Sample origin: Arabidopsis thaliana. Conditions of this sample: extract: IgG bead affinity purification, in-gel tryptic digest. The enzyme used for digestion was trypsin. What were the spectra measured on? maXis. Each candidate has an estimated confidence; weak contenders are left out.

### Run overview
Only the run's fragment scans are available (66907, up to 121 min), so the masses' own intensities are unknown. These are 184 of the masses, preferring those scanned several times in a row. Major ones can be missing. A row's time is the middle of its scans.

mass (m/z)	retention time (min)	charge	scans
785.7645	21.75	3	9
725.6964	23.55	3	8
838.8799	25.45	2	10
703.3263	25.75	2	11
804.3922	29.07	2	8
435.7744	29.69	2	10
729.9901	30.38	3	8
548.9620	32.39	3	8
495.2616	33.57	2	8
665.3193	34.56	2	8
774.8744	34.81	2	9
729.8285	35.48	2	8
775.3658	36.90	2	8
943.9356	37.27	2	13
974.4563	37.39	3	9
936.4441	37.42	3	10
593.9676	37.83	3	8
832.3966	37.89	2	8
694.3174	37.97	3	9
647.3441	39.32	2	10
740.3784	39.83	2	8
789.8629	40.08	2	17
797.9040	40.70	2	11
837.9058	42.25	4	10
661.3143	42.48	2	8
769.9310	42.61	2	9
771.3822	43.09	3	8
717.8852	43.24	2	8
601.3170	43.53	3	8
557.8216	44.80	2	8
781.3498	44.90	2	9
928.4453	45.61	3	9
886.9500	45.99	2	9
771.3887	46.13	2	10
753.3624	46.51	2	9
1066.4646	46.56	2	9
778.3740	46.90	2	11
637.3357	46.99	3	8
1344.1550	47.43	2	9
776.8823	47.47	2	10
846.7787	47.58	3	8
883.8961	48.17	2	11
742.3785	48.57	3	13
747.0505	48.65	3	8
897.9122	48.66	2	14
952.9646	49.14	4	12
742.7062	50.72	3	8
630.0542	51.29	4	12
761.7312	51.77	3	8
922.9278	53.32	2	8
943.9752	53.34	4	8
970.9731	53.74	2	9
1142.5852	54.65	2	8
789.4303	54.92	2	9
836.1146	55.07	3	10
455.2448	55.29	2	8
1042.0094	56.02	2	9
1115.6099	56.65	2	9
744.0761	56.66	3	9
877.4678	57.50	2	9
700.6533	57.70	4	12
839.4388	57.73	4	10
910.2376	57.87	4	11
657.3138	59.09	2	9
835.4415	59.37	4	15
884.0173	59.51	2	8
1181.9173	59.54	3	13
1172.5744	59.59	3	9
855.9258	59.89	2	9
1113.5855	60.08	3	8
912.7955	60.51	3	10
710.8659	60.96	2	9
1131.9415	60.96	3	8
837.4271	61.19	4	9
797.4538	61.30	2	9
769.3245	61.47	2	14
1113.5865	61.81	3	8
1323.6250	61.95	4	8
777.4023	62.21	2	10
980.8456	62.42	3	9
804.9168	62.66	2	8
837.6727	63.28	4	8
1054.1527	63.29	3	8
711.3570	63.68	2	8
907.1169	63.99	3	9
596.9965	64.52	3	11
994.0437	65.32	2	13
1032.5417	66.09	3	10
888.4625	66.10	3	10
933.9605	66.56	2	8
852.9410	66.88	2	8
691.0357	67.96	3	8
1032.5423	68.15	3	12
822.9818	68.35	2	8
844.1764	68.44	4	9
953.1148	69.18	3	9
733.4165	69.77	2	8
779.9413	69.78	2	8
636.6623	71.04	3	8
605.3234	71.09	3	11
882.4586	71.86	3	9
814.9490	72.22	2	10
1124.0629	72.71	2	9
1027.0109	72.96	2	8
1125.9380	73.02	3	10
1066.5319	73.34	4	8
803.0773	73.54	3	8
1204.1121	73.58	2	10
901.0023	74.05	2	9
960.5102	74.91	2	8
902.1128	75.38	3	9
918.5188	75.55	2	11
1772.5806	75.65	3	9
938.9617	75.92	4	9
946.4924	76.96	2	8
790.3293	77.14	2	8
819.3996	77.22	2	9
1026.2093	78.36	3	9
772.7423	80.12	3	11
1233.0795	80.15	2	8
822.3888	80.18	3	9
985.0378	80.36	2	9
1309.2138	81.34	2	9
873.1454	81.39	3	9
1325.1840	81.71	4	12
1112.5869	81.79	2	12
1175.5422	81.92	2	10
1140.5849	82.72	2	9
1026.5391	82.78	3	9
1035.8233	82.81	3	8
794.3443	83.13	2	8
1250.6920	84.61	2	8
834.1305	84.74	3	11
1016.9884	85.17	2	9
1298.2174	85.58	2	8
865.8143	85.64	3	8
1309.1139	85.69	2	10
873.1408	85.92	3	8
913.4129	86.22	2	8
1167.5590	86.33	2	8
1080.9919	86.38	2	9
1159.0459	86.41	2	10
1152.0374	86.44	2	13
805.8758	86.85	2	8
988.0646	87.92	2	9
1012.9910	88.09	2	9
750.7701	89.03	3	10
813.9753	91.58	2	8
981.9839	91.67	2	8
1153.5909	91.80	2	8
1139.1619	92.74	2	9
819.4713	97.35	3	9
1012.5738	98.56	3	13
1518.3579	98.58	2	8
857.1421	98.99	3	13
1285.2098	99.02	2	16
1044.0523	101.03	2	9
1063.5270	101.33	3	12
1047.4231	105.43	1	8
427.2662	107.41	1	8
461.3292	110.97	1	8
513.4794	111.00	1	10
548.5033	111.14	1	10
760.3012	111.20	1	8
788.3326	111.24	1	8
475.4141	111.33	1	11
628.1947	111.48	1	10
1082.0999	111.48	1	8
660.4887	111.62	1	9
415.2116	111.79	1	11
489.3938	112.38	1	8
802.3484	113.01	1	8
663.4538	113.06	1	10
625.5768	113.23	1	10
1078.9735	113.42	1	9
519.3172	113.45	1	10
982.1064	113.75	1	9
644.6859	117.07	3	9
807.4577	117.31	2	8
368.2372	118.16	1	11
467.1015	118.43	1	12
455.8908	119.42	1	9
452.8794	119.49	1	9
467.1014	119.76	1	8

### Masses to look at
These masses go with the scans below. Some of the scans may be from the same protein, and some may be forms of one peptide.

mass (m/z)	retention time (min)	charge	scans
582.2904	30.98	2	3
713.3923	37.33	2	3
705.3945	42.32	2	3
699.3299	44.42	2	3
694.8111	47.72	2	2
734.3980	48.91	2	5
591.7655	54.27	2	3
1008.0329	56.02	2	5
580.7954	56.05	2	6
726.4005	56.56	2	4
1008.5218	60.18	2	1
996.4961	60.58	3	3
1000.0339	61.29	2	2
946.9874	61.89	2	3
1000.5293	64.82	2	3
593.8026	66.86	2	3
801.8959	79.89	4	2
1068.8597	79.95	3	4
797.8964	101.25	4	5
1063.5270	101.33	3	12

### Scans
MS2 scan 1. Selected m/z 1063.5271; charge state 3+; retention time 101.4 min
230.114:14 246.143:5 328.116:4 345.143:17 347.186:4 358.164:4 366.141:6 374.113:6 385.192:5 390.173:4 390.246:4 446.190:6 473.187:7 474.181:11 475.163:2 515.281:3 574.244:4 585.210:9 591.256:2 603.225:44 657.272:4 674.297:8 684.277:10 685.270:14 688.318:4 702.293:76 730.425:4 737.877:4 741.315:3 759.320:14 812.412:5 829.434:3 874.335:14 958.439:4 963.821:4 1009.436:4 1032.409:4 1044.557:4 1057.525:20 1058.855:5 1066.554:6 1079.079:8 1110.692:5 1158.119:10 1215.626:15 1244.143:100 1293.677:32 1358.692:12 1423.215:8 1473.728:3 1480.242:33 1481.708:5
Call: TQDEEVGDGTTSVIVLAGEMLHVAEAFLEK
Conf.: 0.90
Other possibilities: none
Explained peaks:
230.114 14 b2+
246.143 5 ?
328.116 4 b3-NH3+
345.143 17 b3+
347.186 4 ?
358.164 4 ?
366.141 6 ?
374.113 6 ?
385.192 5 ?
390.173 4 ?
390.246 4 ?
446.190 6 a4+
473.187 7 internal DEEV
474.181 11 b4+
475.163 2 ?
515.281 3 ?
574.244 4 ?
585.210 9 b5-H2O+
591.256 2 ?
603.225 44 b5+
657.272 4 ?
674.297 8 a6+
684.277 10 b6-H2O+
685.270 14 b6-NH3+
688.318 4 ?
702.293 76 b6+
730.425 4 ?
737.877 4 ?
741.315 3 b7-H2O+
759.320 14 b7+
812.412 5 ?
829.434 3 y15++
874.335 14 b8+
958.439 4 ?
963.821 4 ?
1009.436 4 ?
1032.409 4 b10+
1044.557 4 ?
1057.525 20 precursor-H2O+++
1058.855 5 ?
1066.554 6 ?
1079.079 8 y20++
1110.692 5 ?
1158.119 10 y22++
1215.626 15 y23++
1244.143 100 y24++
1293.677 32 y25++
1358.692 12 ?
1423.215 8 ?
1473.728 3 y13+
1480.242 33 y28++
1481.708 5 ?

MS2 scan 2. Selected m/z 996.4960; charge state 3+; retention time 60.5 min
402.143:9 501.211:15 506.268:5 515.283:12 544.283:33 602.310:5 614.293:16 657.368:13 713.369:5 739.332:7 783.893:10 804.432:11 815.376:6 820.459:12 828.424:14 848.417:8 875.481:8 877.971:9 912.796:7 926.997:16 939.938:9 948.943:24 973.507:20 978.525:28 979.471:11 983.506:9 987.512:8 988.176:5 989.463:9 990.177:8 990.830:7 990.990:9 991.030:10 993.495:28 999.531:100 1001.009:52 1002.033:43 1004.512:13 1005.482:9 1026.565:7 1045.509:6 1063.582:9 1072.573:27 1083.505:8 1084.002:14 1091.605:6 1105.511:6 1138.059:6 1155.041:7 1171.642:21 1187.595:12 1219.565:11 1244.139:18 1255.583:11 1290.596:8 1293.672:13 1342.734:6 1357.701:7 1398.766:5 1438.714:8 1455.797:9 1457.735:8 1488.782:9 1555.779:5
Call: [Acetyl]-AC[Carbamidomethyl]GAVIVNRPDELQESDIGTGAGLFEVK
Conf.: 0.35
Other possibilities: none
Explained peaks:
402.143 9 b4+
501.211 15 b5+
506.268 5 ?
515.283 12 ?
544.283 33 ?
602.310 5 ?
614.293 16 b6+
657.368 13 ?
713.369 5 b7+
739.332 7 ?
783.893 10 ?
804.432 11 ?
815.376 6 ?
820.459 12 y8+
828.424 14 ?
848.417 8 ?
875.481 8 ?
877.971 9 ?
912.796 7 ?
926.997 16 ?
939.938 9 b17-H2O++
948.943 24 b17++
973.507 20 ?
978.525 28 y10+
979.471 11 ?
983.506 9 b9+
987.512 8 ?
988.176 5 ?
989.463 9 ?
990.177 8 ?
990.830 7 precursor-NH3+++
990.990 9 ?
991.030 10 ?
993.495 28 ?
999.531 100 ?
1001.009 52 ?
1002.033 43 ?
1004.512 13 ?
1005.482 9 b18++
1026.565 7 ?
1045.509 6 ?
1063.582 9 ?
1072.573 27 ?
1083.505 8 ?
1084.002 14 ?
1091.605 6 y11+
1105.511 6 ?
1138.059 6 y21++
1155.041 7 ?
1171.642 21 ?
1187.595 12 y22++
1219.565 11 ?
1244.139 18 y23++
1255.583 11 ?
1290.596 8 ?
1293.672 13 y13+
1342.734 6 ?
1357.701 7 y26++
1398.766 5 ?
1438.714 8 ?
1455.797 9 ?
1457.735 8 ?
1488.782 9 ?
1555.779 5 ?

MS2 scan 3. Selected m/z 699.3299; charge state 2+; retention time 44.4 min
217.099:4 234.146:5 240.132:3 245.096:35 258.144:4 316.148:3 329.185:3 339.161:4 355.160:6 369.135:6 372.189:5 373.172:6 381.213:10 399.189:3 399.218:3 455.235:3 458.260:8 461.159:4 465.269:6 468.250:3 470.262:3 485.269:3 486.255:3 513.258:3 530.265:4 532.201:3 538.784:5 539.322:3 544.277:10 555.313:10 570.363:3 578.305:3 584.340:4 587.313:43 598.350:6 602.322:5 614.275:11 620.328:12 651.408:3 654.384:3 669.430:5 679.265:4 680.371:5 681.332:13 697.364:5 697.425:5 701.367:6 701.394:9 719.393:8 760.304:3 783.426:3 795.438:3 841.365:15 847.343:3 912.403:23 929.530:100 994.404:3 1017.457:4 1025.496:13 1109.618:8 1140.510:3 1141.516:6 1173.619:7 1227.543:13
Call: GLSDLAC[Carbamidomethyl]HYFSK
Conf.: 0.99
Other possibilities: none
Explained peaks:
217.099 4 ?
234.146 5 y2+
240.132 3 b3-H2O+
245.096 35 ?
258.144 4 b3+
316.148 3 internal LSD
329.185 3 ?
339.161 4 ?
355.160 6 b4-H2O+
369.135 6 internal AC[Carbamidomethyl]H
372.189 5 ?
373.172 6 b4+
381.213 10 y3+
399.189 3 ?
399.218 3 ?
455.235 3 ?
458.260 8 a5+
461.159 4 internal C[Carbamidomethyl]HY
465.269 6 ?
468.250 3 ?
470.262 3 ?
485.269 3 ?
486.255 3 b5+
513.258 3 ?
530.265 4 ?
532.201 3 ?
538.784 5 ?
539.322 3 ?
544.277 10 y4+
555.313 10 ?
570.363 3 ?
578.305 3 ?
584.340 4 ?
587.313 43 ?
598.350 6 ?
602.322 5 ?
614.275 11 y10++
620.328 12 ?
651.408 3 ?
654.384 3 ?
669.430 5 ?
679.265 4 ?
680.371 5 ?
681.332 13 y5+
697.364 5 ?
697.425 5 ?
701.367 6 ?
701.394 9 ?
719.393 8 ?
760.304 3 ?
783.426 3 ?
795.438 3 ?
841.365 15 y6+
847.343 3 ?
912.403 23 y7+
929.530 100 ?
994.404 3 ?
1017.457 4 ?
1025.496 13 ?
1109.618 8 ?
1140.510 3 y9+
1141.516 6 ?
1173.619 7 ?
1227.543 13 y10+

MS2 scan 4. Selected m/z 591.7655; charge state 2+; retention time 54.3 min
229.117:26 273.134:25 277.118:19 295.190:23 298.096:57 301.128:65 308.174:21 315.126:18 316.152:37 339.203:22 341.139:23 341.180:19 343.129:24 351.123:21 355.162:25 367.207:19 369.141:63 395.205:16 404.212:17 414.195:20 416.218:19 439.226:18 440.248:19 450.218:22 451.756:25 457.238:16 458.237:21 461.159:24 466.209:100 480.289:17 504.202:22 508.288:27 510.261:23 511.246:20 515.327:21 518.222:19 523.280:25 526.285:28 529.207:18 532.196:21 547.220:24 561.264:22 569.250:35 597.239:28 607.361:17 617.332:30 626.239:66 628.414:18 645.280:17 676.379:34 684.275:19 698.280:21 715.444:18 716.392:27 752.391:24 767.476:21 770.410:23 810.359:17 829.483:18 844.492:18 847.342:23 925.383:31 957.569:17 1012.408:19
Relative to scan 3, the neutral mass is about 215.13 Da lighter. Moved by the same mass: that scan's y5+ to 466.209 (y3+ here), y6+ to 626.239 (y4+ here), y9+ to 925.383 (y7+ here), y10+ to 1012.408 (y8+ here).
Call: GLSDLAC[Carbamidomethyl]HYF
Conf.: 0.99
Other possibilities: none
Explained peaks:
229.117 26 ?
273.134 25 ?
277.118 19 ?
295.190 23 ?
298.096 57 ?
301.128 65 ?
308.174 21 ?
315.126 18 ?
316.152 37 ?
339.203 22 ?
341.139 23 ?
341.180 19 ?
343.129 24 ?
351.123 21 ?
355.162 25 b4-H2O+
367.207 19 ?
369.141 63 ?
395.205 16 ?
404.212 17 ?
414.195 20 ?
416.218 19 ?
439.226 18 ?
440.248 19 ?
450.218 22 ?
451.756 25 ?
457.238 16 ?
458.237 21 ?
461.159 24 ?
466.209 100 y3+
480.289 17 ?
504.202 22 ?
508.288 27 ?
510.261 23 ?
511.246 20 ?
515.327 21 ?
518.222 19 ?
523.280 25 ?
526.285 28 ?
529.207 18 ?
532.196 21 ?
547.220 24 ?
561.264 22 ?
569.250 35 ?
597.239 28 ?
607.361 17 ?
617.332 30 ?
626.239 66 y4+
628.414 18 ?
645.280 17 ?
676.379 34 ?
684.275 19 ?
698.280 21 ?
715.444 18 ?
716.392 27 ?
752.391 24 ?
767.476 21 ?
770.410 23 ?
810.359 17 y6+
829.483 18 ?
844.492 18 ?
847.342 23 ?
925.383 31 y7+
957.569 17 ?
1012.408 19 y8+

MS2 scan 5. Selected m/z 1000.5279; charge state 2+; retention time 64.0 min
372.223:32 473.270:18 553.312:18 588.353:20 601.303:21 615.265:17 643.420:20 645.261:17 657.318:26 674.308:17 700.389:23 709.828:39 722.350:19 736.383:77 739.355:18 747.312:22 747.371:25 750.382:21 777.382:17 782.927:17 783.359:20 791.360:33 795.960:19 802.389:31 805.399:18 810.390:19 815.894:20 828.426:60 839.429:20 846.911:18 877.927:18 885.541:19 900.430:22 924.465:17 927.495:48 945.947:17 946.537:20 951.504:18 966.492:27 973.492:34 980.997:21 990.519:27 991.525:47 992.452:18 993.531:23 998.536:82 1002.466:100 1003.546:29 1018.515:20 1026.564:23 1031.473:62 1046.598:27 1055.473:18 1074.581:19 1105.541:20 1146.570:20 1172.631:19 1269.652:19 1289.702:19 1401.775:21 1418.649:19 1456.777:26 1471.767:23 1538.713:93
Call: MLLDAGGGIVVTNDGN[Deamidated]AILR
Conf.: 0.20
Other possibilities: MLLDAGGGIVVTN[Deamidated]DGNAILR (prob. 0.15)
Explained peaks for the leading candidate:
372.223 32 ?
473.270 18 ?
553.312 18 ?
588.353 20 ?
601.303 21 b6+
615.265 17 ?
643.420 20 ?
645.261 17 ?
657.318 26 ?
674.308 17 ?
700.389 23 y14++
709.828 39 ?
722.350 19 ?
736.383 77 ?
739.355 18 ?
747.312 22 ?
747.371 25 ?
750.382 21 ?
777.382 17 ?
782.927 17 ?
783.359 20 ?
791.360 33 ?
795.960 19 ?
802.389 31 ?
805.399 18 ?
810.390 19 ?
815.894 20 ?
828.426 60 b9+
839.429 20 ?
846.911 18 ?
877.927 18 ?
885.541 19 ?
900.430 22 ?
924.465 17 ?
927.495 48 b10+
945.947 17 ?
946.537 20 ?
951.504 18 ?
966.492 27 ?
973.492 34 ?
980.997 21 ?
990.519 27 ?
991.525 47 precursor-H2O++
992.452 18 ?
993.531 23 ?
998.536 82 ?
1002.466 100 ?
1003.546 29 ?
1018.515 20 ?
1026.564 23 b11+
1031.473 62 ?
1046.598 27 ?
1055.473 18 ?
1074.581 19 ?
1105.541 20 ?
1146.570 20 ?
1172.631 19 y11+
1269.652 19 ?
1289.702 19 ?
1401.775 21 ?
1418.649 19 ?
1456.777 26 y15+
1471.767 23 ?
1538.713 93 ?

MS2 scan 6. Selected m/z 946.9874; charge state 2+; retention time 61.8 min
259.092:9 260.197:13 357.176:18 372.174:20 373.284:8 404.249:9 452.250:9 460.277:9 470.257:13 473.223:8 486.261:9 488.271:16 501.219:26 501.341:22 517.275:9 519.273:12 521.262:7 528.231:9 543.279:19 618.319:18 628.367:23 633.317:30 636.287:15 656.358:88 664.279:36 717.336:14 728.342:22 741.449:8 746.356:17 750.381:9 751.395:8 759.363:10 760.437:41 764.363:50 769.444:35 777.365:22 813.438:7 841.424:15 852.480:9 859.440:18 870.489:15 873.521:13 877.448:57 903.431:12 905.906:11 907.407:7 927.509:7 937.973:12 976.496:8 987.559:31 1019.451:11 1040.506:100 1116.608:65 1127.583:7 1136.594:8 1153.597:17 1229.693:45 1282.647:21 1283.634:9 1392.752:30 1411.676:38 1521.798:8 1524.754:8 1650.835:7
Call: LEEEYIENIC[Carbamidomethyl]VQILK
Conf.: 0.99
Other possibilities: none
Explained peaks:
259.092 9 ?
260.197 13 y2+
357.176 18 internal IEN
372.174 20 b3+
373.284 8 y3+
404.249 9 ?
452.250 9 ?
460.277 9 ?
470.257 13 internal IENI
473.223 8 a4+
486.261 9 ?
488.271 16 ?
501.219 26 b4+
501.341 22 y4+
517.275 9 ?
519.273 12 ?
521.262 7 ?
528.231 9 ?
543.279 19 ?
618.319 18 ?
628.367 23 ?
633.317 30 ?
636.287 15 a5+
656.358 88 ?
664.279 36 b5+
717.336 14 ?
728.342 22 ?
741.449 8 ?
746.356 17 ?
750.381 9 ?
751.395 8 ?
759.363 10 b6-H2O+
760.437 41 y6+
764.363 50 ?
769.444 35 ?
777.365 22 b6+
813.438 7 ?
841.424 15 ?
852.480 9 ?
859.440 18 ?
870.489 15 ?
873.521 13 y7+
877.448 57 ?
903.431 12 ?
905.906 11 ?
907.407 7 ?
927.509 7 ?
937.973 12 precursor-H2O++
976.496 8 ?
987.559 31 y8+
1019.451 11 ?
1040.506 100 ?
1116.608 65 y9+
1127.583 7 ?
1136.594 8 ?
1153.597 17 ?
1229.693 45 y10+
1282.647 21 ?
1283.634 9 ?
1392.752 30 y11+
1411.676 38 ?
1521.798 8 y12+
1524.754 8 ?
1650.835 7 y13+

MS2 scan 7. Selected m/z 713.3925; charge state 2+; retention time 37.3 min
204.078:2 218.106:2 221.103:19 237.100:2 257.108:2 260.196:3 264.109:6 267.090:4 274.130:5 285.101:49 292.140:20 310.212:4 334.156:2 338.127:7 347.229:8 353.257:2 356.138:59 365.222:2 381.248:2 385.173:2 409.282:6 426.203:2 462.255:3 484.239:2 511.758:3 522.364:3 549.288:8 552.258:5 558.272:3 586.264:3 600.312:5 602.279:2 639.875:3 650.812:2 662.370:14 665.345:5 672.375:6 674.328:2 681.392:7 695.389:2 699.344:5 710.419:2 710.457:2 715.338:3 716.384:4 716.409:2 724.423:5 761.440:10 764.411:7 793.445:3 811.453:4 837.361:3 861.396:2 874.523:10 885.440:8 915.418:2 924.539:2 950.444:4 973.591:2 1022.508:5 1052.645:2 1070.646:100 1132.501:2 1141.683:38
Call: M[Oxidation]HAPVLVLSDSLK
Conf.: 0.99
Other possibilities: none
Explained peaks:
204.078 2 ?
218.106 2 ?
221.103 19 b2-CH4SO+
237.100 2 ?
257.108 2 a2+
260.196 3 y2+
264.109 6 ?
267.090 4 b2-H2O+
274.130 5 ?
285.101 49 b2+
292.140 20 b3-CH4SO+
310.212 4 internal PVL
334.156 2 ?
338.127 7 b3-H2O+
347.229 8 y3+
353.257 2 ?
356.138 59 b3+
365.222 2 ?
381.248 2 internal APVL
385.173 2 ?
409.282 6 internal PVLV
426.203 2 ?
462.255 3 y4+
484.239 2 ?
511.758 3 ?
522.364 3 internal PVLVL
549.288 8 y5+
552.258 5 b5+
558.272 3 ?
586.264 3 ?
600.312 5 ?
602.279 2 ?
639.875 3 y12++
650.812 2 ?
662.370 14 y6+
665.345 5 b6+
672.375 6 ?
674.328 2 ?
681.392 7 precursor-CH4SO++
695.389 2 ?
699.344 5 ?
710.419 2 ?
710.457 2 ?
715.338 3 ?
716.384 4 ?
716.409 2 ?
724.423 5 ?
761.440 10 y7+
764.411 7 b7+
793.445 3 ?
811.453 4 ?
837.361 3 ?
861.396 2 ?
874.523 10 y8+
885.440 8 ?
915.418 2 ?
924.539 2 ?
950.444 4 ?
973.591 2 y9+
1022.508 5 ?
1052.645 2 ?
1070.646 100 y10+
1132.501 2 ?
1141.683 38 y11+

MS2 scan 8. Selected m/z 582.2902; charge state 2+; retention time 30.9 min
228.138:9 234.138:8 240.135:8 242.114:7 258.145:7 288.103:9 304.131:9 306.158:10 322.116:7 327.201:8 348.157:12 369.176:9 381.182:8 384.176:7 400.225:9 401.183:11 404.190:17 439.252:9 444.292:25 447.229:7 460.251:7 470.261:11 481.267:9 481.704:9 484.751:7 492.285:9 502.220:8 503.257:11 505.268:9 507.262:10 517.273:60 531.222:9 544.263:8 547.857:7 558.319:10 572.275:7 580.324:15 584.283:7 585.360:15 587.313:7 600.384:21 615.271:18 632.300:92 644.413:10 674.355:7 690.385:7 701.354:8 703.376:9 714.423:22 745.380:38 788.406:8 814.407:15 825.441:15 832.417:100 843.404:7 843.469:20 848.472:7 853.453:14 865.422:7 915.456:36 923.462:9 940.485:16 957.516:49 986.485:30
Call: IAM[Oxidation]SIDINDR
Conf.: 0.99
Other possibilities: none
Explained peaks:
228.138 9 ?
234.138 8 ?
240.135 8 ?
242.114 7 ?
258.145 7 ?
288.103 9 ?
304.131 9 ?
306.158 10 ?
322.116 7 ?
327.201 8 ?
348.157 12 internal M[Oxidation]SI
369.176 9 ?
381.182 8 ?
384.176 7 ?
400.225 9 ?
401.183 11 b4-H2O+
404.190 17 y3+
439.252 9 ?
444.292 25 ?
447.229 7 ?
460.251 7 ?
470.261 11 ?
481.267 9 ?
481.704 9 ?
484.751 7 ?
492.285 9 ?
502.220 8 ?
503.257 11 ?
505.268 9 ?
507.262 10 ?
517.273 60 y4+
531.222 9 ?
544.263 8 ?
547.857 7 ?
558.319 10 ?
572.275 7 ?
580.324 15 ?
584.283 7 ?
585.360 15 ?
587.313 7 ?
600.384 21 ?
615.271 18 y5-NH3+
632.300 92 y5+
644.413 10 ?
674.355 7 ?
690.385 7 ?
701.354 8 ?
703.376 9 ?
714.423 22 ?
745.380 38 y6+
788.406 8 ?
814.407 15 y7-H2O+
825.441 15 ?
832.417 100 y7+
843.404 7 ?
843.469 20 ?
848.472 7 ?
853.453 14 ?
865.422 7 ?
915.456 36 y8-CH4SO+
923.462 9 ?
940.485 16 ?
957.516 49 ?
986.485 30 y9-CH4SO+

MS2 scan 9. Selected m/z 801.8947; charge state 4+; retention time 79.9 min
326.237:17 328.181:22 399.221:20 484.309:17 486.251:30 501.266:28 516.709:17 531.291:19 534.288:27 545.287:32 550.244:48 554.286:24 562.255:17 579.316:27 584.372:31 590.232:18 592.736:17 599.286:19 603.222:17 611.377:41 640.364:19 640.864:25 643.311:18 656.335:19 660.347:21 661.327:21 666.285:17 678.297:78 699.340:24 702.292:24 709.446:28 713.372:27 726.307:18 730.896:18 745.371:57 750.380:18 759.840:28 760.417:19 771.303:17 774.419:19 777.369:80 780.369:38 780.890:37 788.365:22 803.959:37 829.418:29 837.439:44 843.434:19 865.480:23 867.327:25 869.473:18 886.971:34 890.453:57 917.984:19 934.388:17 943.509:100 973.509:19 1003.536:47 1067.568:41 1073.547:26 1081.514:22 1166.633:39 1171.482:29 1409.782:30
Relative to scan 1, this peptide measures about 15.99 Da heavier. Recurring here: scan 1's b5+ and b6+. Moved by the same mass, divided by the ion's charge: that scan's y15++ to 837.439.
Call: TQDEEVGDGTTSVIVLAGEM[Oxidation]LHVAEAFLEK
Conf.: 0.60
Other possibilities: none
Explained peaks:
326.237 17 ?
328.181 22 ?
399.221 20 ?
484.309 17 ?
486.251 30 ?
501.266 28 ?
516.709 17 ?
531.291 19 ?
534.288 27 ?
545.287 32 ?
550.244 48 ?
554.286 24 ?
562.255 17 ?
579.316 27 ?
584.372 31 ?
590.232 18 ?
592.736 17 ?
599.286 19 ?
603.222 17 b5+
611.377 41 ?
640.364 19 ?
640.864 25 ?
643.311 18 ?
656.335 19 ?
660.347 21 ?
661.327 21 ?
666.285 17 ?
678.297 78 ?
699.340 24 ?
702.292 24 b6+
709.446 28 ?
713.372 27 y13-CH4SO++
726.307 18 ?
730.896 18 ?
745.371 57 y13++
750.380 18 ?
759.840 28 ?
760.417 19 ?
771.303 17 ?
774.419 19 ?
777.369 80 ?
780.369 38 ?
780.890 37 y14++
788.365 22 ?
803.959 37 ?
829.418 29 ?
837.439 44 y15++
843.434 19 ?
865.480 23 ?
867.327 25 ?
869.473 18 ?
886.971 34 y16++
890.453 57 ?
917.984 19 ?
934.388 17 ?
943.509 100 y17++
973.509 19 ?
1003.536 47 ?
1067.568 41 ?
1073.547 26 ?
1081.514 22 ?
1166.633 39 ?
1171.482 29 ?
1409.782 30 ?

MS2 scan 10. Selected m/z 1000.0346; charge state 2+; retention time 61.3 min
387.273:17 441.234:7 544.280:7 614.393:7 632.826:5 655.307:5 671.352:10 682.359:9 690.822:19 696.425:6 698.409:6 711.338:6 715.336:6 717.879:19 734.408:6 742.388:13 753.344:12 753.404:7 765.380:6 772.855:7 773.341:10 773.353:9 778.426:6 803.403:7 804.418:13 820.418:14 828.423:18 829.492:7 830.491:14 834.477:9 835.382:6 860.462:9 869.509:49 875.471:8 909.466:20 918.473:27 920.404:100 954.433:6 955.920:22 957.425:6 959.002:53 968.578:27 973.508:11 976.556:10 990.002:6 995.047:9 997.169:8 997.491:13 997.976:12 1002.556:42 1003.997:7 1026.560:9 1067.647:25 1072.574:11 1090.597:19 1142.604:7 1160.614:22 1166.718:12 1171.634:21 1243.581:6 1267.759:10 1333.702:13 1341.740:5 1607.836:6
Call: MLLDAGGGIVVTNDGNAILR
Conf.: 0.90
Other possibilities: none
Explained peaks:
387.273 17 ?
441.234 7 ?
544.280 7 b5+
614.393 7 ?
632.826 5 ?
655.307 5 ?
671.352 10 ?
682.359 9 ?
690.822 19 ?
696.425 6 ?
698.409 6 ?
711.338 6 ?
715.336 6 b8+
717.879 19 ?
734.408 6 ?
742.388 13 ?
753.344 12 ?
753.404 7 ?
765.380 6 ?
772.855 7 ?
773.341 10 ?
773.353 9 ?
778.426 6 ?
803.403 7 ?
804.418 13 ?
820.418 14 ?
828.423 18 b9+
829.492 7 ?
830.491 14 ?
834.477 9 ?
835.382 6 ?
860.462 9 ?
869.509 49 ?
875.471 8 ?
909.466 20 b10-H2O+
918.473 27 ?
920.404 100 ?
954.433 6 ?
955.920 22 ?
957.425 6 ?
959.002 53 ?
968.578 27 ?
973.508 11 y9+
976.556 10 ?
990.002 6 ?
995.047 9 ?
997.169 8 ?
997.491 13 ?
997.976 12 ?
1002.556 42 ?
1003.997 7 ?
1026.560 9 b11+
1067.647 25 ?
1072.574 11 y10+
1090.597 19 ?
1142.604 7 ?
1160.614 22 ?
1166.718 12 ?
1171.634 21 y11+
1243.581 6 ?
1267.759 10 ?
1333.702 13 ?
1341.740 5 y13+
1607.836 6 ?

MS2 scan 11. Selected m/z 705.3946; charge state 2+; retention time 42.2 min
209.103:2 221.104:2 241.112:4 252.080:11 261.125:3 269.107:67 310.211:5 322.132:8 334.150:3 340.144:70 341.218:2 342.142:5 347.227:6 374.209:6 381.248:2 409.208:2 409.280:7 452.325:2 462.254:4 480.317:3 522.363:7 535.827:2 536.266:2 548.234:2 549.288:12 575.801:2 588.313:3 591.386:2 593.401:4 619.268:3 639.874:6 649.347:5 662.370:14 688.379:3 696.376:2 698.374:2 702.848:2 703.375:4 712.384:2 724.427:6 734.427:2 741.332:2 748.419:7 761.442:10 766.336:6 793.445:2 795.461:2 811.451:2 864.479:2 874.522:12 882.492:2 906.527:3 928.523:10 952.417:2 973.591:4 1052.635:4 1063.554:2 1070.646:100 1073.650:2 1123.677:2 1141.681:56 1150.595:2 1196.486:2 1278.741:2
Against scan 7, the neutral mass is about 16.00 Da lighter. The peaks in common include that scan's y5+, y6+, y7+, y8+, y9+, y10+, y11+ and y12++. Shifted by that mass: scan 7's b2+ to 269.107, b3+ to 340.144, b5+ to 536.266, b6+ to 649.347, b7+ to 748.419.
Call: MHAPVLVLSDSLK
Conf.: 0.99
Other possibilities: none
Explained peaks:
209.103 2 internal HA
221.104 2 ?
241.112 4 a2+
252.080 11 ?
261.125 3 ?
269.107 67 b2+
310.211 5 internal PVL
322.132 8 b3-H2O+
334.150 3 ?
340.144 70 b3+
341.218 2 ?
342.142 5 ?
347.227 6 y3+
374.209 6 ?
381.248 2 internal APVL
409.208 2 ?
409.280 7 internal PVLV
452.325 2 ?
462.254 4 y4+
480.317 3 ?
522.363 7 internal PVLVL
535.827 2 y10++
536.266 2 b5+
548.234 2 ?
549.288 12 y5+
575.801 2 b11++
588.313 3 ?
591.386 2 ?
593.401 4 ?
619.268 3 ?
639.874 6 y12++
649.347 5 b6+
662.370 14 y6+
688.379 3 ?
696.376 2 ?
698.374 2 ?
702.848 2 ?
703.375 4 ?
712.384 2 ?
724.427 6 ?
734.427 2 ?
741.332 2 ?
748.419 7 b7+
761.442 10 y7+
766.336 6 ?
793.445 2 ?
795.461 2 ?
811.451 2 ?
864.479 2 ?
874.522 12 y8+
882.492 2 ?
906.527 3 ?
928.523 10 ?
952.417 2 ?
973.591 4 y9+
1052.635 4 y10-H2O+
1063.554 2 b10+
1070.646 100 y10+
1073.650 2 ?
1123.677 2 y11-H2O+
1141.681 56 y11+
1150.595 2 b11+
1196.486 2 ?
1278.741 2 y12+
Likely interfering peptide: VNDEWFADEER, charge 2, m/z 705.30; its peaks: y4+ 548.234, y5+ 619.268, y6+ 766.336, y7+ 952.417, y9+ 1196.486

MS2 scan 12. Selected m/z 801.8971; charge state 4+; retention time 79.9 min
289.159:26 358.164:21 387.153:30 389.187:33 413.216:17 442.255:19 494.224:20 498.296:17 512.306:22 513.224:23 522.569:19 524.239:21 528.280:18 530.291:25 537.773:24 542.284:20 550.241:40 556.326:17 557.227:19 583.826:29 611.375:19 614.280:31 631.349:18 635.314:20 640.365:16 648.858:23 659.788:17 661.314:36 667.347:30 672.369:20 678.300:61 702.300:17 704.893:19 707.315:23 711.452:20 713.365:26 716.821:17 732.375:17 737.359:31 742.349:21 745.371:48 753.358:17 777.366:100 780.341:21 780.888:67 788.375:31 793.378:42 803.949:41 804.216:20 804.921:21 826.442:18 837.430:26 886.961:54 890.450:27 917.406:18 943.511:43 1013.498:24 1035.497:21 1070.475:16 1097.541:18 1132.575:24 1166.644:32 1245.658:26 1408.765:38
Call: TQDEEVGDGTTSVIVLAGEM[Oxidation]LHVAEAFLEK
Conf.: 0.60
Other possibilities: none
Explained peaks:
289.159 26 ?
358.164 21 ?
387.153 30 ?
389.187 33 ?
413.216 17 ?
442.255 19 ?
494.224 20 ?
498.296 17 ?
512.306 22 ?
513.224 23 ?
522.569 19 ?
524.239 21 ?
528.280 18 ?
530.291 25 ?
537.773 24 ?
542.284 20 ?
550.241 40 ?
556.326 17 ?
557.227 19 ?
583.826 29 ?
611.375 19 ?
614.280 31 ?
631.349 18 ?
635.314 20 ?
640.365 16 ?
648.858 23 ?
659.788 17 ?
661.314 36 ?
667.347 30 ?
672.369 20 ?
678.300 61 ?
702.300 17 b6+
704.893 19 ?
707.315 23 ?
711.452 20 ?
713.365 26 ?
716.821 17 ?
732.375 17 ?
737.359 31 ?
742.349 21 ?
745.371 48 y13++
753.358 17 ?
777.366 100 ?
780.341 21 ?
780.888 67 y14++
788.375 31 ?
793.378 42 ?
803.949 41 ?
804.216 20 ?
804.921 21 ?
826.442 18 ?
837.430 26 y15++
886.961 54 y16++
890.450 27 ?
917.406 18 ?
943.511 43 y17++
1013.498 24 ?
1035.497 21 ?
1070.475 16 ?
1097.541 18 ?
1132.575 24 ?
1166.644 32 ?
1245.658 26 ?
1408.765 38 ?

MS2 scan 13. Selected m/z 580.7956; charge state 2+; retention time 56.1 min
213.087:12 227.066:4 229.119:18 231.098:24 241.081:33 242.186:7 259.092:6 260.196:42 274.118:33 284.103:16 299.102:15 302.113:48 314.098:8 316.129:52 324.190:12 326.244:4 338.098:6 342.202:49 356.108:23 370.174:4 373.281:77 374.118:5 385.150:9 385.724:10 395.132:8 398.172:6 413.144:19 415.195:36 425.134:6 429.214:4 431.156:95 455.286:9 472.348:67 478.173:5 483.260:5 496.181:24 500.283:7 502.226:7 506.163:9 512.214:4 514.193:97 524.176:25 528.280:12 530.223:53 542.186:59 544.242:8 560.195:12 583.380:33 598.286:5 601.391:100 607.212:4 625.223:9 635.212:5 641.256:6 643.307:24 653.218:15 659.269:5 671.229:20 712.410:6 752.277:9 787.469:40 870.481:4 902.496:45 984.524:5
Call: EEDWEVLLK
Conf.: 0.99
Other possibilities: none
Explained peaks:
213.087 12 ?
227.066 4 ?
229.119 18 internal EV
231.098 24 a2+
241.081 33 b2-H2O+
242.186 7 y2-H2O+
259.092 6 b2+
260.196 42 y2+
274.118 33 internal DW-CO
284.103 16 ?
299.102 15 ?
302.113 48 internal DW
314.098 8 ?
316.129 52 internal WE
324.190 12 internal EVL-H2O
326.244 4 internal VLL
338.098 6 ?
342.202 49 internal EVL
356.108 23 b3-H2O+
370.174 4 ?
373.281 77 y3+
374.118 5 b3+
385.150 9 ?
385.724 10 y6-NH3++
395.132 8 ?
398.172 6 ?
413.144 19 internal EDW-H2O
415.195 36 internal WEV
425.134 6 ?
429.214 4 ?
431.156 95 internal EDW
455.286 9 internal EVLL
472.348 67 y4+
478.173 5 ?
483.260 5 ?
496.181 24 ?
500.283 7 ?
502.226 7 ?
506.163 9 ?
512.214 4 ?
514.193 97 ?
524.176 25 ?
528.280 12 internal WEVL
530.223 53 internal DWEV
542.186 59 b4-H2O+
544.242 8 ?
560.195 12 b4+
583.380 33 y5-H2O+
598.286 5 ?
601.391 100 y5+
607.212 4 ?
625.223 9 ?
635.212 5 ?
641.256 6 ?
643.307 24 ?
653.218 15 ?
659.269 5 ?
671.229 20 b5-H2O+
712.410 6 ?
752.277 9 ?
787.469 40 y6+
870.481 4 ?
902.496 45 y7+
984.524 5 ?

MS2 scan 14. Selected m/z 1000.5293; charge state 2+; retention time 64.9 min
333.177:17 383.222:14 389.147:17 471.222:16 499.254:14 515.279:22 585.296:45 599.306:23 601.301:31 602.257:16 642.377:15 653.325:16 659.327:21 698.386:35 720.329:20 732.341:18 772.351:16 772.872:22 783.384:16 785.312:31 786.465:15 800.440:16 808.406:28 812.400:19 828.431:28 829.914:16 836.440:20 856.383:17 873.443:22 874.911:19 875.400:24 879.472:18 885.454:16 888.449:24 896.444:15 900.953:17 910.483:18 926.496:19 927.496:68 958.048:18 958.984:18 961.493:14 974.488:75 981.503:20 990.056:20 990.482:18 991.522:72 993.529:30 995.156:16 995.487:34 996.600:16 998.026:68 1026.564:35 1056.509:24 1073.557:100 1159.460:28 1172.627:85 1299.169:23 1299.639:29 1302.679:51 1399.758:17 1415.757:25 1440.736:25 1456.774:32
Call: MLLDAGGGIVVTNDGN[Deamidated]AILR
Conf.: 0.45
Other possibilities: MLLDAGGGIVVTN[Deamidated]DGNAILR (prob. 0.40)
Explained peaks for the leading candidate:
333.177 17 ?
383.222 14 ?
389.147 17 ?
471.222 16 ?
499.254 14 ?
515.279 22 ?
585.296 45 ?
599.306 23 ?
601.301 31 b6+
602.257 16 ?
642.377 15 ?
653.325 16 ?
659.327 21 ?
698.386 35 ?
720.329 20 ?
732.341 18 ?
772.351 16 ?
772.872 22 ?
783.384 16 ?
785.312 31 ?
786.465 15 ?
800.440 16 ?
808.406 28 ?
812.400 19 ?
828.431 28 b9+
829.914 16 ?
836.440 20 ?
856.383 17 ?
873.443 22 y8+
874.911 19 ?
875.400 24 ?
879.472 18 ?
885.454 16 ?
888.449 24 ?
896.444 15 ?
900.953 17 ?
910.483 18 ?
926.496 19 y19-NH3++
927.496 68 b10+
958.048 18 ?
958.984 18 ?
961.493 14 ?
974.488 75 y9+
981.503 20 ?
990.056 20 ?
990.482 18 ?
991.522 72 precursor-H2O++
993.529 30 ?
995.156 16 ?
995.487 34 ?
996.600 16 ?
998.026 68 ?
1026.564 35 b11+
1056.509 24 ?
1073.557 100 y10+
1159.460 28 ?
1172.627 85 y11+
1299.169 23 ?
1299.639 29 ?
1302.679 51 ?
1399.758 17 y14+
1415.757 25 ?
1440.736 25 ?
1456.774 32 y15+

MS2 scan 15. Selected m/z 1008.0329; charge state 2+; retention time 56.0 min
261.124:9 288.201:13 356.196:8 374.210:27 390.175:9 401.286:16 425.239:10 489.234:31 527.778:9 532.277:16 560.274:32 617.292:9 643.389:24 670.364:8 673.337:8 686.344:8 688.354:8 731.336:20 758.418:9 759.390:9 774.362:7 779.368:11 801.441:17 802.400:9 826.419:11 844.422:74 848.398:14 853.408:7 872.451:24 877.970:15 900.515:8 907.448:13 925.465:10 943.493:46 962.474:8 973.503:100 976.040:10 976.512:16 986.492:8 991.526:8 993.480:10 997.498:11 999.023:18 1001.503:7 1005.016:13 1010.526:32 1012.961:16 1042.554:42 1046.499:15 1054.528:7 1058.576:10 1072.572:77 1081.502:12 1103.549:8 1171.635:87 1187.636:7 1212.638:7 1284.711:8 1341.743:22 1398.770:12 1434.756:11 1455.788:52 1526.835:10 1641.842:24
Against scan 10, the neutral mass is about 16.00 Da heavier. The peaks in common include scan 10's y9+, y10+, y11+ and y13+. Shifted by that mass: that scan's b5+ to 560.274, b8+ to 731.336, b9+ to 844.422, b11+ to 1042.554.
Call: M[Oxidation]LLDAGGGIVVTNDGNAILR
Conf.: 0.99
Other possibilities: none
Explained peaks:
261.124 9 b2+
288.201 13 y2+
356.196 8 b3-H2O+
374.210 27 b3+
390.175 9 ?
401.286 16 y3+
425.239 10 b4-CH4SO+
489.234 31 b4+
527.778 9 y10-H2O++
532.277 16 a5+
560.274 32 b5+
617.292 9 b6+
643.389 24 y6+
670.364 8 ?
673.337 8 ?
686.344 8 ?
688.354 8 ?
731.336 20 b8+
758.418 9 y7+
759.390 9 ?
774.362 7 ?
779.368 11 ?
801.441 17 ?
802.400 9 ?
826.419 11 b9-H2O+
844.422 74 b9+
848.398 14 ?
853.408 7 ?
872.451 24 y8+
877.970 15 y18++
900.515 8 ?
907.448 13 ?
925.465 10 b10-H2O+
943.493 46 b10+
962.474 8 ?
973.503 100 y9+
976.040 10 ?
976.512 16 ?
986.492 8 ?
991.526 8 ?
993.480 10 ?
997.498 11 ?
999.023 18 precursor-H2O++
1001.503 7 ?
1005.016 13 ?
1010.526 32 ?
1012.961 16 ?
1042.554 42 b11+
1046.499 15 ?
1054.528 7 ?
1058.576 10 ?
1072.572 77 y10+
1081.502 12 ?
1103.549 8 ?
1171.635 87 y11+
1187.636 7 ?
1212.638 7 ?
1284.711 8 y12+
1341.743 22 y13+
1398.770 12 y14+
1434.756 11 ?
1455.788 52 y15+
1526.835 10 y16+
1641.842 24 y17+

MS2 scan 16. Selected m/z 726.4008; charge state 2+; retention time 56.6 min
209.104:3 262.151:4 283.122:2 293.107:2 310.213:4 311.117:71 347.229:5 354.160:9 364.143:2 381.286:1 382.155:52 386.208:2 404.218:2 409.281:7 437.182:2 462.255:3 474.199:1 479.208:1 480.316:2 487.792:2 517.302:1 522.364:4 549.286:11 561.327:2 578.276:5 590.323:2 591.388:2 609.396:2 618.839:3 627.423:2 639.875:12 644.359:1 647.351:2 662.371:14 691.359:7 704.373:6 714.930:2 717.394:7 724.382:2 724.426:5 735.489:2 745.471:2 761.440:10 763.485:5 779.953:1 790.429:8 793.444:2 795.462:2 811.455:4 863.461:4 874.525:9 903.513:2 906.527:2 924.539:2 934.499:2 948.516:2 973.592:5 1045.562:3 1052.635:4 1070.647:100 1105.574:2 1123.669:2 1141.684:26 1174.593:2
Relative to scan 11, the neutral mass is about 42.01 Da heavier. Shared peaks include scan 11's y5+, y6+, y7+, y8+, y9+, y10+, y11+ and y12++. Moved by the same mass: that scan's b2+ to 311.117, b3+ to 382.155, b5+ to 578.276, b6+ to 691.359, b7+ to 790.429.
Call: [Acetyl]-MHAPVLVLSDSLK
Conf.: 0.99
Other possibilities: none
Explained peaks:
209.104 3 internal HA
262.151 4 ?
283.122 2 a2+
293.107 2 b2-H2O+
310.213 4 internal PVL
311.117 71 b2+
347.229 5 y3+
354.160 9 a3+
364.143 2 b3-H2O+
381.286 1 ?
382.155 52 b3+
386.208 2 ?
404.218 2 ?
409.281 7 internal PVLV
437.182 2 ?
462.255 3 y4+
474.199 1 ?
479.208 1 b4+
480.316 2 ?
487.792 2 ?
517.302 1 ?
522.364 4 internal PVLVL
549.286 11 y5+
561.327 2 ?
578.276 5 b5+
590.323 2 ?
591.388 2 ?
609.396 2 internal PVLVLS
618.839 3 ?
627.423 2 ?
639.875 12 y12++
644.359 1 y6-H2O+
647.351 2 ?
662.371 14 y6+
691.359 7 b6+
704.373 6 ?
714.930 2 ?
717.394 7 precursor-H2O++
724.382 2 ?
724.426 5 ?
735.489 2 ?
745.471 2 ?
761.440 10 y7+
763.485 5 ?
779.953 1 ?
790.429 8 b7+
793.444 2 ?
795.462 2 ?
811.455 4 ?
863.461 4 ?
874.525 9 y8+
903.513 2 b8+
906.527 2 ?
924.539 2 ?
934.499 2 ?
948.516 2 ?
973.592 5 y9+
1045.562 3 ?
1052.635 4 y10-H2O+
1070.647 100 y10+
1105.574 2 b10+
1123.669 2 y11-H2O+
1141.684 26 y11+
1174.593 2 b11-H2O+

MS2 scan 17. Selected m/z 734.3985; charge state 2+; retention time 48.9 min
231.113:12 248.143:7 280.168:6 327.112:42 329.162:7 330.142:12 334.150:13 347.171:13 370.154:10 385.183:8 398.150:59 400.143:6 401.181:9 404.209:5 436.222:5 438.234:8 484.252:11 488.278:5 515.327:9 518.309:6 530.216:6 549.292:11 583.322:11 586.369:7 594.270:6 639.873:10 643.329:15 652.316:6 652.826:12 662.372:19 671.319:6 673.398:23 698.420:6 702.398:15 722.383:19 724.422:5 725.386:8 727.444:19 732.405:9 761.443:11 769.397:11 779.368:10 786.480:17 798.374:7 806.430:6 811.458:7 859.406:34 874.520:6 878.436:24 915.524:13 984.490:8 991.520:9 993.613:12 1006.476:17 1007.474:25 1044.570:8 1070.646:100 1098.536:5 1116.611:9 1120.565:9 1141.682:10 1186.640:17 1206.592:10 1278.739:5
Compared with scan 16, the neutral mass is about 16.00 Da heavier. The peaks in common include that scan's y5+, y6+, y7+, y8+, y10+, y11+ and y12++. Shifted by that mass: that scan's b2+ to 327.112, b3+ to 398.150, b5+ to 594.270, b7+ to 806.430.
Call: [Acetyl]-M[Oxidation]HAPVLVLSDSLK
Conf.: 0.99
Other possibilities: none
Explained peaks:
231.113 12 ?
248.143 7 ?
280.168 6 ?
327.112 42 b2+
329.162 7 ?
330.142 12 ?
334.150 13 b3-CH4SO+
347.171 13 ?
370.154 10 a3+
385.183 8 ?
398.150 59 b3+
400.143 6 ?
401.181 9 ?
404.209 5 ?
436.222 5 ?
438.234 8 ?
484.252 11 ?
488.278 5 ?
515.327 9 ?
518.309 6 ?
530.216 6 ?
549.292 11 y5+
583.322 11 ?
586.369 7 ?
594.270 6 b5+
639.873 10 y12++
643.329 15 ?
652.316 6 ?
652.826 12 ?
662.372 19 y6+
671.319 6 ?
673.398 23 ?
698.420 6 ?
702.398 15 precursor-CH4SO++
722.383 19 ?
724.422 5 ?
725.386 8 precursor-H2O++
727.444 19 ?
732.405 9 ?
761.443 11 y7+
769.397 11 ?
779.368 10 ?
786.480 17 ?
798.374 7 ?
806.430 6 b7+
811.458 7 ?
859.406 34 ?
874.520 6 y8+
878.436 24 ?
915.524 13 ?
984.490 8 ?
991.520 9 ?
993.613 12 ?
1006.476 17 ?
1007.474 25 ?
1044.570 8 ?
1070.646 100 y10+
1098.536 5 ?
1116.611 9 ?
1120.565 9 ?
1141.682 10 y11+
1186.640 17 ?
1206.592 10 ?
1278.739 5 y12+

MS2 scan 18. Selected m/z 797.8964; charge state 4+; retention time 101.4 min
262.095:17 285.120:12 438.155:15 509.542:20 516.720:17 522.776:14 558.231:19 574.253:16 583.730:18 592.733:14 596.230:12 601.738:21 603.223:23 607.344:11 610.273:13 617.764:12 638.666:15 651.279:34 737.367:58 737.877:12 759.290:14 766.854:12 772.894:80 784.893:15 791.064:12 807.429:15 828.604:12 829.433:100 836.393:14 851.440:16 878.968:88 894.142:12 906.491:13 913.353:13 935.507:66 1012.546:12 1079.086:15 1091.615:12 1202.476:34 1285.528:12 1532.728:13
Same neutral mass as scan 1, at another charge and at about the same time. Recurring here: that scan's b5+, y15++ and y20++.
Call: TQDEEVGDGTTSVIVLAGEMLHVAEAFLEK
Conf.: 0.90
Other possibilities: none
Explained peaks:
262.095 17 ?
285.120 12 ?
438.155 15 ?
509.542 20 ?
516.720 17 ?
522.776 14 ?
558.231 19 ?
574.253 16 ?
583.730 18 ?
592.733 14 ?
596.230 12 ?
601.738 21 ?
603.223 23 b5+
607.344 11 y5+
610.273 13 ?
617.764 12 ?
638.666 15 ?
651.279 34 ?
737.367 58 y13++
737.877 12 ?
759.290 14 ?
766.854 12 ?
772.894 80 y14++
784.893 15 ?
791.064 12 ?
807.429 15 y7+
828.604 12 ?
829.433 100 y15++
836.393 14 ?
851.440 16 ?
878.968 88 y16++
894.142 12 ?
906.491 13 y8+
913.353 13 b9-H2O+
935.507 66 y17++
1012.546 12 ?
1079.086 15 y20++
1091.615 12 ?
1202.476 34 b12-H2O+
1285.528 12 ?
1532.728 13 ?

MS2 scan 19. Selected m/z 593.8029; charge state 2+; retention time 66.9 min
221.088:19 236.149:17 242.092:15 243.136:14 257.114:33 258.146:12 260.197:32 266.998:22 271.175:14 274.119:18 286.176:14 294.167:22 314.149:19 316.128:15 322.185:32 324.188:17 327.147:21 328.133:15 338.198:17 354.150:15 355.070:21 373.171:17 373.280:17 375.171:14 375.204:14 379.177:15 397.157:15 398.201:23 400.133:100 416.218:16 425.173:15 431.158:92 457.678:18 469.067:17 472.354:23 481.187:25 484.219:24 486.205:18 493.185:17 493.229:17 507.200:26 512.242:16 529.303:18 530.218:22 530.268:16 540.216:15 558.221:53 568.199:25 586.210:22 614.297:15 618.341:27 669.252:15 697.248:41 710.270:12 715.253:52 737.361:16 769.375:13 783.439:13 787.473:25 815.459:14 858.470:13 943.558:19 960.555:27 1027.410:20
Against scan 13, the neutral mass is about 26.01 Da heavier. Shared peaks include scan 13's y2+, y3+, y4+ and y6+. Moved by the same mass: scan 13's b3+ to 400.133, b4+ to 586.210.
Call: [Delta:H(2)C(2)]-EEDWEVLLK
Conf.: 0.90
Other possibilities: none
Explained peaks:
221.088 19 ?
236.149 17 ?
242.092 15 ?
243.136 14 ?
257.114 33 a2+
258.146 12 ?
260.197 32 y2+
266.998 22 ?
271.175 14 ?
274.119 18 ?
286.176 14 ?
294.167 22 ?
314.149 19 ?
316.128 15 ?
322.185 32 ?
324.188 17 ?
327.147 21 ?
328.133 15 ?
338.198 17 ?
354.150 15 ?
355.070 21 ?
373.171 17 ?
373.280 17 y3+
375.171 14 ?
375.204 14 ?
379.177 15 ?
397.157 15 ?
398.201 23 ?
400.133 100 b3+
416.218 16 ?
425.173 15 ?
431.158 92 internal EDW
457.678 18 ?
469.067 17 ?
472.354 23 y4+
481.187 25 ?
484.219 24 ?
486.205 18 ?
493.185 17 ?
493.229 17 ?
507.200 26 ?
512.242 16 ?
529.303 18 ?
530.218 22 ?
530.268 16 ?
540.216 15 ?
558.221 53 a4+
568.199 25 b4-H2O+
586.210 22 b4+
614.297 15 ?
618.341 27 ?
669.252 15 ?
697.248 41 b5-H2O+
710.270 12 ?
715.253 52 b5+
737.361 16 ?
769.375 13 ?
783.439 13 ?
787.473 25 y6+
815.459 14 ?
858.470 13 ?
943.558 19 ?
960.555 27 ?
1027.410 20 ?

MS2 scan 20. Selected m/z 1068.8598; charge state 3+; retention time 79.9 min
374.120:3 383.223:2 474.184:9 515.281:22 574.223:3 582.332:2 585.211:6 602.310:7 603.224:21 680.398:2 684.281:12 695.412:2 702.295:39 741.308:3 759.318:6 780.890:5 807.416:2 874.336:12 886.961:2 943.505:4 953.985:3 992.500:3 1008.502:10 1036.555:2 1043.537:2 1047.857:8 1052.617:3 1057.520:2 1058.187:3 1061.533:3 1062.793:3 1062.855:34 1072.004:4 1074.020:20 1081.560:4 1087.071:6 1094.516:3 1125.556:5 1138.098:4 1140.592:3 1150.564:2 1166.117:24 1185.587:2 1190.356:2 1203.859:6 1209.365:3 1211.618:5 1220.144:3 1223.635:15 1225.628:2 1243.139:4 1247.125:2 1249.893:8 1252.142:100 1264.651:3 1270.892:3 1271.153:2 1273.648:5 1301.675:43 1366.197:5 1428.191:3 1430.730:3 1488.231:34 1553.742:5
Against scan 1, this peptide measures about 16.00 Da heavier. Recurring here: that scan's b4+, b5+, b6+, b7+ and b8+. Shifted by that mass, divided by the ion's charge: scan 1's y20++ to 1087.071, y22++ to 1166.117, y23++ to 1223.635, y24++ to 1252.142, y25++ to 1301.675.
Call: TQDEEVGDGTTSVIVLAGEM[Oxidation]LHVAEAFLEK
Conf.: 0.90
Other possibilities: none
Explained peaks:
374.120 3 internal DEE
383.223 2 ?
474.184 9 b4+
515.281 22 ?
574.223 3 ?
582.332 2 ?
585.211 6 b5-H2O+
602.310 7 ?
603.224 21 b5+
680.398 2 ?
684.281 12 b6-H2O+
695.412 2 ?
702.295 39 b6+
741.308 3 b7-H2O+
759.318 6 b7+
780.890 5 y14++
807.416 2 y7+
874.336 12 b8+
886.961 2 y16++
943.505 4 y17++
953.985 3 ?
992.500 3 ?
1008.502 10 ?
1036.555 2 y19++
1043.537 2 y9+
1047.857 8 ?
1052.617 3 ?
1057.520 2 ?
1058.187 3 ?
1061.533 3 ?
1062.793 3 ?
1062.855 34 precursor-H2O+++
1072.004 4 ?
1074.020 20 ?
1081.560 4 ?
1087.071 6 y20++
1094.516 3 ?
1125.556 5 ?
1138.098 4 ?
1140.592 3 ?
1150.564 2 ?
1166.117 24 y22++
1185.587 2 ?
1190.356 2 ?
1203.859 6 ?
1209.365 3 ?
1211.618 5 ?
1220.144 3 y24-CH4SO++
1223.635 15 y23++
1225.628 2 ?
1243.139 4 y24-H2O++
1247.125 2 ?
1249.893 8 ?
1252.142 100 y24++
1264.651 3 ?
1270.892 3 ?
1271.153 2 ?
1273.648 5 ?
1301.675 43 y25++
1366.197 5 y26++
1428.191 3 ?
1430.730 3 y27++
1488.231 34 y28++
1553.742 5 ?

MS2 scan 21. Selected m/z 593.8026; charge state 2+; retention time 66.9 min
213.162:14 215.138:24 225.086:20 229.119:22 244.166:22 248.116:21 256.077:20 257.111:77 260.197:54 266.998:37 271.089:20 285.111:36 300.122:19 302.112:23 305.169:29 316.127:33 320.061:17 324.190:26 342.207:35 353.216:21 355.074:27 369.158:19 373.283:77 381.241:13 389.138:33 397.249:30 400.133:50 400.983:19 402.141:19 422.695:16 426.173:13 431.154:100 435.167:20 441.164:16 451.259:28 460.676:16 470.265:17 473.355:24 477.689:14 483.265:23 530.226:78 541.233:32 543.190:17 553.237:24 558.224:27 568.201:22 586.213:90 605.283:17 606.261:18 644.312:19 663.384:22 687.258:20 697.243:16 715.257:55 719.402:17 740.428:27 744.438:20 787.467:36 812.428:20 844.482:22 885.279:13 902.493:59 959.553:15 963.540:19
The same precursor as scan 19 and at about the same time. Recurring here: scan 19's b3+, b4+, b5+, y2+, y3+ and y6+.
Call: [Delta:H(2)C(2)]-EEDWEVLLK
Conf.: 0.90
Other possibilities: none
Explained peaks:
213.162 14 ?
215.138 24 ?
225.086 20 ?
229.119 22 ?
244.166 22 ?
248.116 21 ?
256.077 20 ?
257.111 77 a2+
260.197 54 y2+
266.998 37 ?
271.089 20 ?
285.111 36 b2+
300.122 19 ?
302.112 23 ?
305.169 29 ?
316.127 33 ?
320.061 17 ?
324.190 26 ?
342.207 35 ?
353.216 21 ?
355.074 27 ?
369.158 19 ?
373.283 77 y3+
381.241 13 ?
389.138 33 ?
397.249 30 ?
400.133 50 b3+
400.983 19 ?
402.141 19 ?
422.695 16 ?
426.173 13 ?
431.154 100 internal EDW
435.167 20 ?
441.164 16 ?
451.259 28 ?
460.676 16 ?
470.265 17 ?
473.355 24 ?
477.689 14 ?
483.265 23 ?
530.226 78 internal DWEV
541.233 32 ?
543.190 17 ?
553.237 24 ?
558.224 27 ?
568.201 22 b4-H2O+
586.213 90 b4+
605.283 17 ?
606.261 18 ?
644.312 19 ?
663.384 22 ?
687.258 20 a5+
697.243 16 b5-H2O+
715.257 55 b5+
719.402 17 ?
740.428 27 ?
744.438 20 ?
787.467 36 y6+
812.428 20 ?
844.482 22 ?
885.279 13 ?
902.493 59 y7+
959.553 15 ?
963.540 19 ?

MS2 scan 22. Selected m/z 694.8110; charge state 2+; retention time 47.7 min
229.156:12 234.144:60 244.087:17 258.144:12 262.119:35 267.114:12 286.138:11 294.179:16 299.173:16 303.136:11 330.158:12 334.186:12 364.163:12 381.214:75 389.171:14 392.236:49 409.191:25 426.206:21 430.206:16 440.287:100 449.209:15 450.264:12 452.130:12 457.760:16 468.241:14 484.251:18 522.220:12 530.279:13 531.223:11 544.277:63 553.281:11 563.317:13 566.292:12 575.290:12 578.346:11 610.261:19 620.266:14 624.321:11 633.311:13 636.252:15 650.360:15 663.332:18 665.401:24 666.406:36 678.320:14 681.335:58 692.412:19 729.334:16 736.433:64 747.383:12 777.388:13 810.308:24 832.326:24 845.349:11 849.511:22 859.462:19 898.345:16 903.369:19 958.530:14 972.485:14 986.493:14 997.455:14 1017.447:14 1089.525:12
Compared with scan 3, the neutral mass is about 9.04 Da lighter. Shared peaks include scan 3's b3+, y2+, y3+, y4+ and y5+. Shifted by that mass: that scan's y6+ to 832.326, y7+ to 903.369.
Call: GLSDLAC[Trioxidation]HYFSK
Conf.: 0.90
Other possibilities: none
Explained peaks:
229.156 12 ?
234.144 60 y2+
244.087 17 ?
258.144 12 b3+
262.119 35 ?
267.114 12 ?
286.138 11 ?
294.179 16 ?
299.173 16 ?
303.136 11 ?
330.158 12 ?
334.186 12 ?
364.163 12 ?
381.214 75 y3+
389.171 14 ?
392.236 49 ?
409.191 25 ?
426.206 21 ?
430.206 16 ?
440.287 100 ?
449.209 15 ?
450.264 12 ?
452.130 12 ?
457.760 16 ?
468.241 14 b5-H2O+
484.251 18 ?
522.220 12 ?
530.279 13 ?
531.223 11 ?
544.277 63 y4+
553.281 11 ?
563.317 13 ?
566.292 12 ?
575.290 12 ?
578.346 11 ?
610.261 19 ?
620.266 14 ?
624.321 11 ?
633.311 13 ?
636.252 15 ?
650.360 15 ?
663.332 18 y5-H2O+
665.401 24 ?
666.406 36 ?
678.320 14 ?
681.335 58 y5+
692.412 19 ?
729.334 16 ?
736.433 64 ?
747.383 12 ?
777.388 13 ?
810.308 24 ?
832.326 24 y6+
845.349 11 b8+
849.511 22 ?
859.462 19 ?
898.345 16 ?
903.369 19 y7+
958.530 14 ?
972.485 14 ?
986.493 14 ?
997.455 14 ?
1017.447 14 ?
1089.525 12 ?

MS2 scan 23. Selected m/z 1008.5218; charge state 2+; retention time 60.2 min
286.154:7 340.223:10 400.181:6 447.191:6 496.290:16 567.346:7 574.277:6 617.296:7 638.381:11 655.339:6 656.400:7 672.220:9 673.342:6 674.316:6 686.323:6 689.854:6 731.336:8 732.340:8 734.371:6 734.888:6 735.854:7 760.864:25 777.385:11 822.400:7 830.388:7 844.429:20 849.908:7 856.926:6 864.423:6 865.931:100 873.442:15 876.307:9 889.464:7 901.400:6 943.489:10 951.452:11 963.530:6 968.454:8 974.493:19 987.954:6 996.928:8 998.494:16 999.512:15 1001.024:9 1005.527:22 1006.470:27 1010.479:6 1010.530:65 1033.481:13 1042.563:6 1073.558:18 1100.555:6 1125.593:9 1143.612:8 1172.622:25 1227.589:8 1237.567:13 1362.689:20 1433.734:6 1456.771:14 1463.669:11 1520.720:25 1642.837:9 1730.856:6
Relative to scan 15, the neutral mass is about 0.98 Da heavier. Recurring here: scan 15's b6+, b8+, b9+, b10+ and b11+. Moved by the same mass: scan 15's y8+ to 873.442, y9+ to 974.493, y10+ to 1073.558, y11+ to 1172.622, y15+ to 1456.771.
Call: M[Oxidation]LLDAGGGIVVTNDGN[Deamidated]AILR
Conf.: 0.50
Other possibilities: M[Oxidation]LLDAGGGIVVTN[Deamidated]DGNAILR (prob. 0.30)
Explained peaks for the leading candidate:
286.154 7 ?
340.223 10 ?
400.181 6 ?
447.191 6 ?
496.290 16 ?
567.346 7 ?
574.277 6 ?
617.296 7 b6+
638.381 11 ?
655.339 6 ?
656.400 7 ?
672.220 9 ?
673.342 6 ?
674.316 6 b7+
686.323 6 ?
689.854 6 ?
731.336 8 b8+
732.340 8 ?
734.371 6 ?
734.888 6 ?
735.854 7 ?
760.864 25 ?
777.385 11 ?
822.400 7 ?
830.388 7 ?
844.429 20 b9+
849.908 7 ?
856.926 6 ?
864.423 6 ?
865.931 100 ?
873.442 15 y8+
876.307 9 ?
889.464 7 ?
901.400 6 ?
943.489 10 b10+
951.452 11 ?
963.530 6 ?
968.454 8 ?
974.493 19 y9+
987.954 6 ?
996.928 8 ?
998.494 16 ?
999.512 15 precursor-H2O++
1001.024 9 ?
1005.527 22 ?
1006.470 27 ?
1010.479 6 ?
1010.530 65 ?
1033.481 13 ?
1042.563 6 b11+
1073.558 18 y10+
1100.555 6 ?
1125.593 9 b12-H2O+
1143.612 8 b12+
1172.622 25 y11+
1227.589 8 ?
1237.567 13 ?
1362.689 20 ?
1433.734 6 ?
1456.771 14 y15+
1463.669 11 ?
1520.720 25 ?
1642.837 9 y17+
1730.856 6 ?

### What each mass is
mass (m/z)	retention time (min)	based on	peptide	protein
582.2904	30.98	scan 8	IAM[Oxidation]SIDINDR	CCT3
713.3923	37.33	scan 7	M[Oxidation]HAPVLVLSDSLK	CCT3
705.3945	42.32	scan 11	MHAPVLVLSDSLK	CCT3
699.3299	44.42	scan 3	GLSDLAC[Carbamidomethyl]HYFSK	CCT3
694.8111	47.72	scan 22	GLSDLAC[Trioxidation]HYFSK	CCT3
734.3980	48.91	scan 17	[Acetyl]-M[Oxidation]HAPVLVLSDSLK	CCT3
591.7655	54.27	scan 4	GLSDLAC[Carbamidomethyl]HYF	CCT3
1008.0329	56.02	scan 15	M[Oxidation]LLDAGGGIVVTNDGNAILR	CCT3
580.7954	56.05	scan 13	EEDWEVLLK	CCT3
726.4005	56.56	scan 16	[Acetyl]-MHAPVLVLSDSLK	CCT3
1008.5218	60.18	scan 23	M[Oxidation]LLDAGGGIVVTNDGN[Deamidated]AILR (site uncertain)	CCT3
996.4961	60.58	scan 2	[Acetyl]-AC[Carbamidomethyl]GAVIVNRPDELQESDIGTGAGLFEVK (only a guess)	CCT3, if the peptide is right
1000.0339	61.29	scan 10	MLLDAGGGIVVTNDGNAILR	CCT3
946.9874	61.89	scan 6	LEEEYIENIC[Carbamidomethyl]VQILK	CCT3
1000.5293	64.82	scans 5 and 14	MLLDAGGGIVVTNDGN[Deamidated]AILR (site uncertain)	CCT3
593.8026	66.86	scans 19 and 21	[Delta:H(2)C(2)]-EEDWEVLLK	CCT3
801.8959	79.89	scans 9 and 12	TQDEEVGDGTTSVIVLAGEM[Oxidation]LHVAEAFLEK (uncertain)	CCT3, if the peptide is right
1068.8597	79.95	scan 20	TQDEEVGDGTTSVIVLAGEM[Oxidation]LHVAEAFLEK	CCT3
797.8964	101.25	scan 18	TQDEEVGDGTTSVIVLAGEMLHVAEAFLEK	CCT3
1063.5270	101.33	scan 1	TQDEEVGDGTTSVIVLAGEMLHVAEAFLEK	CCT3

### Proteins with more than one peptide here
- Scans 1, 3, 4, 6, 7, 8, 10, 11, 13, 14, 15, 16, 17, 18, 19, 20, 21, 22 and 23: 8 peptides of T-complex protein 1 subunit gamma (CCT3, Q84WV1). These scans cover residues 1-13, 47-66, 84-113, 138-147, 261-284 and 295-306 of its 555 residues. Scans 2, 5, 9 and 12 may belong here too.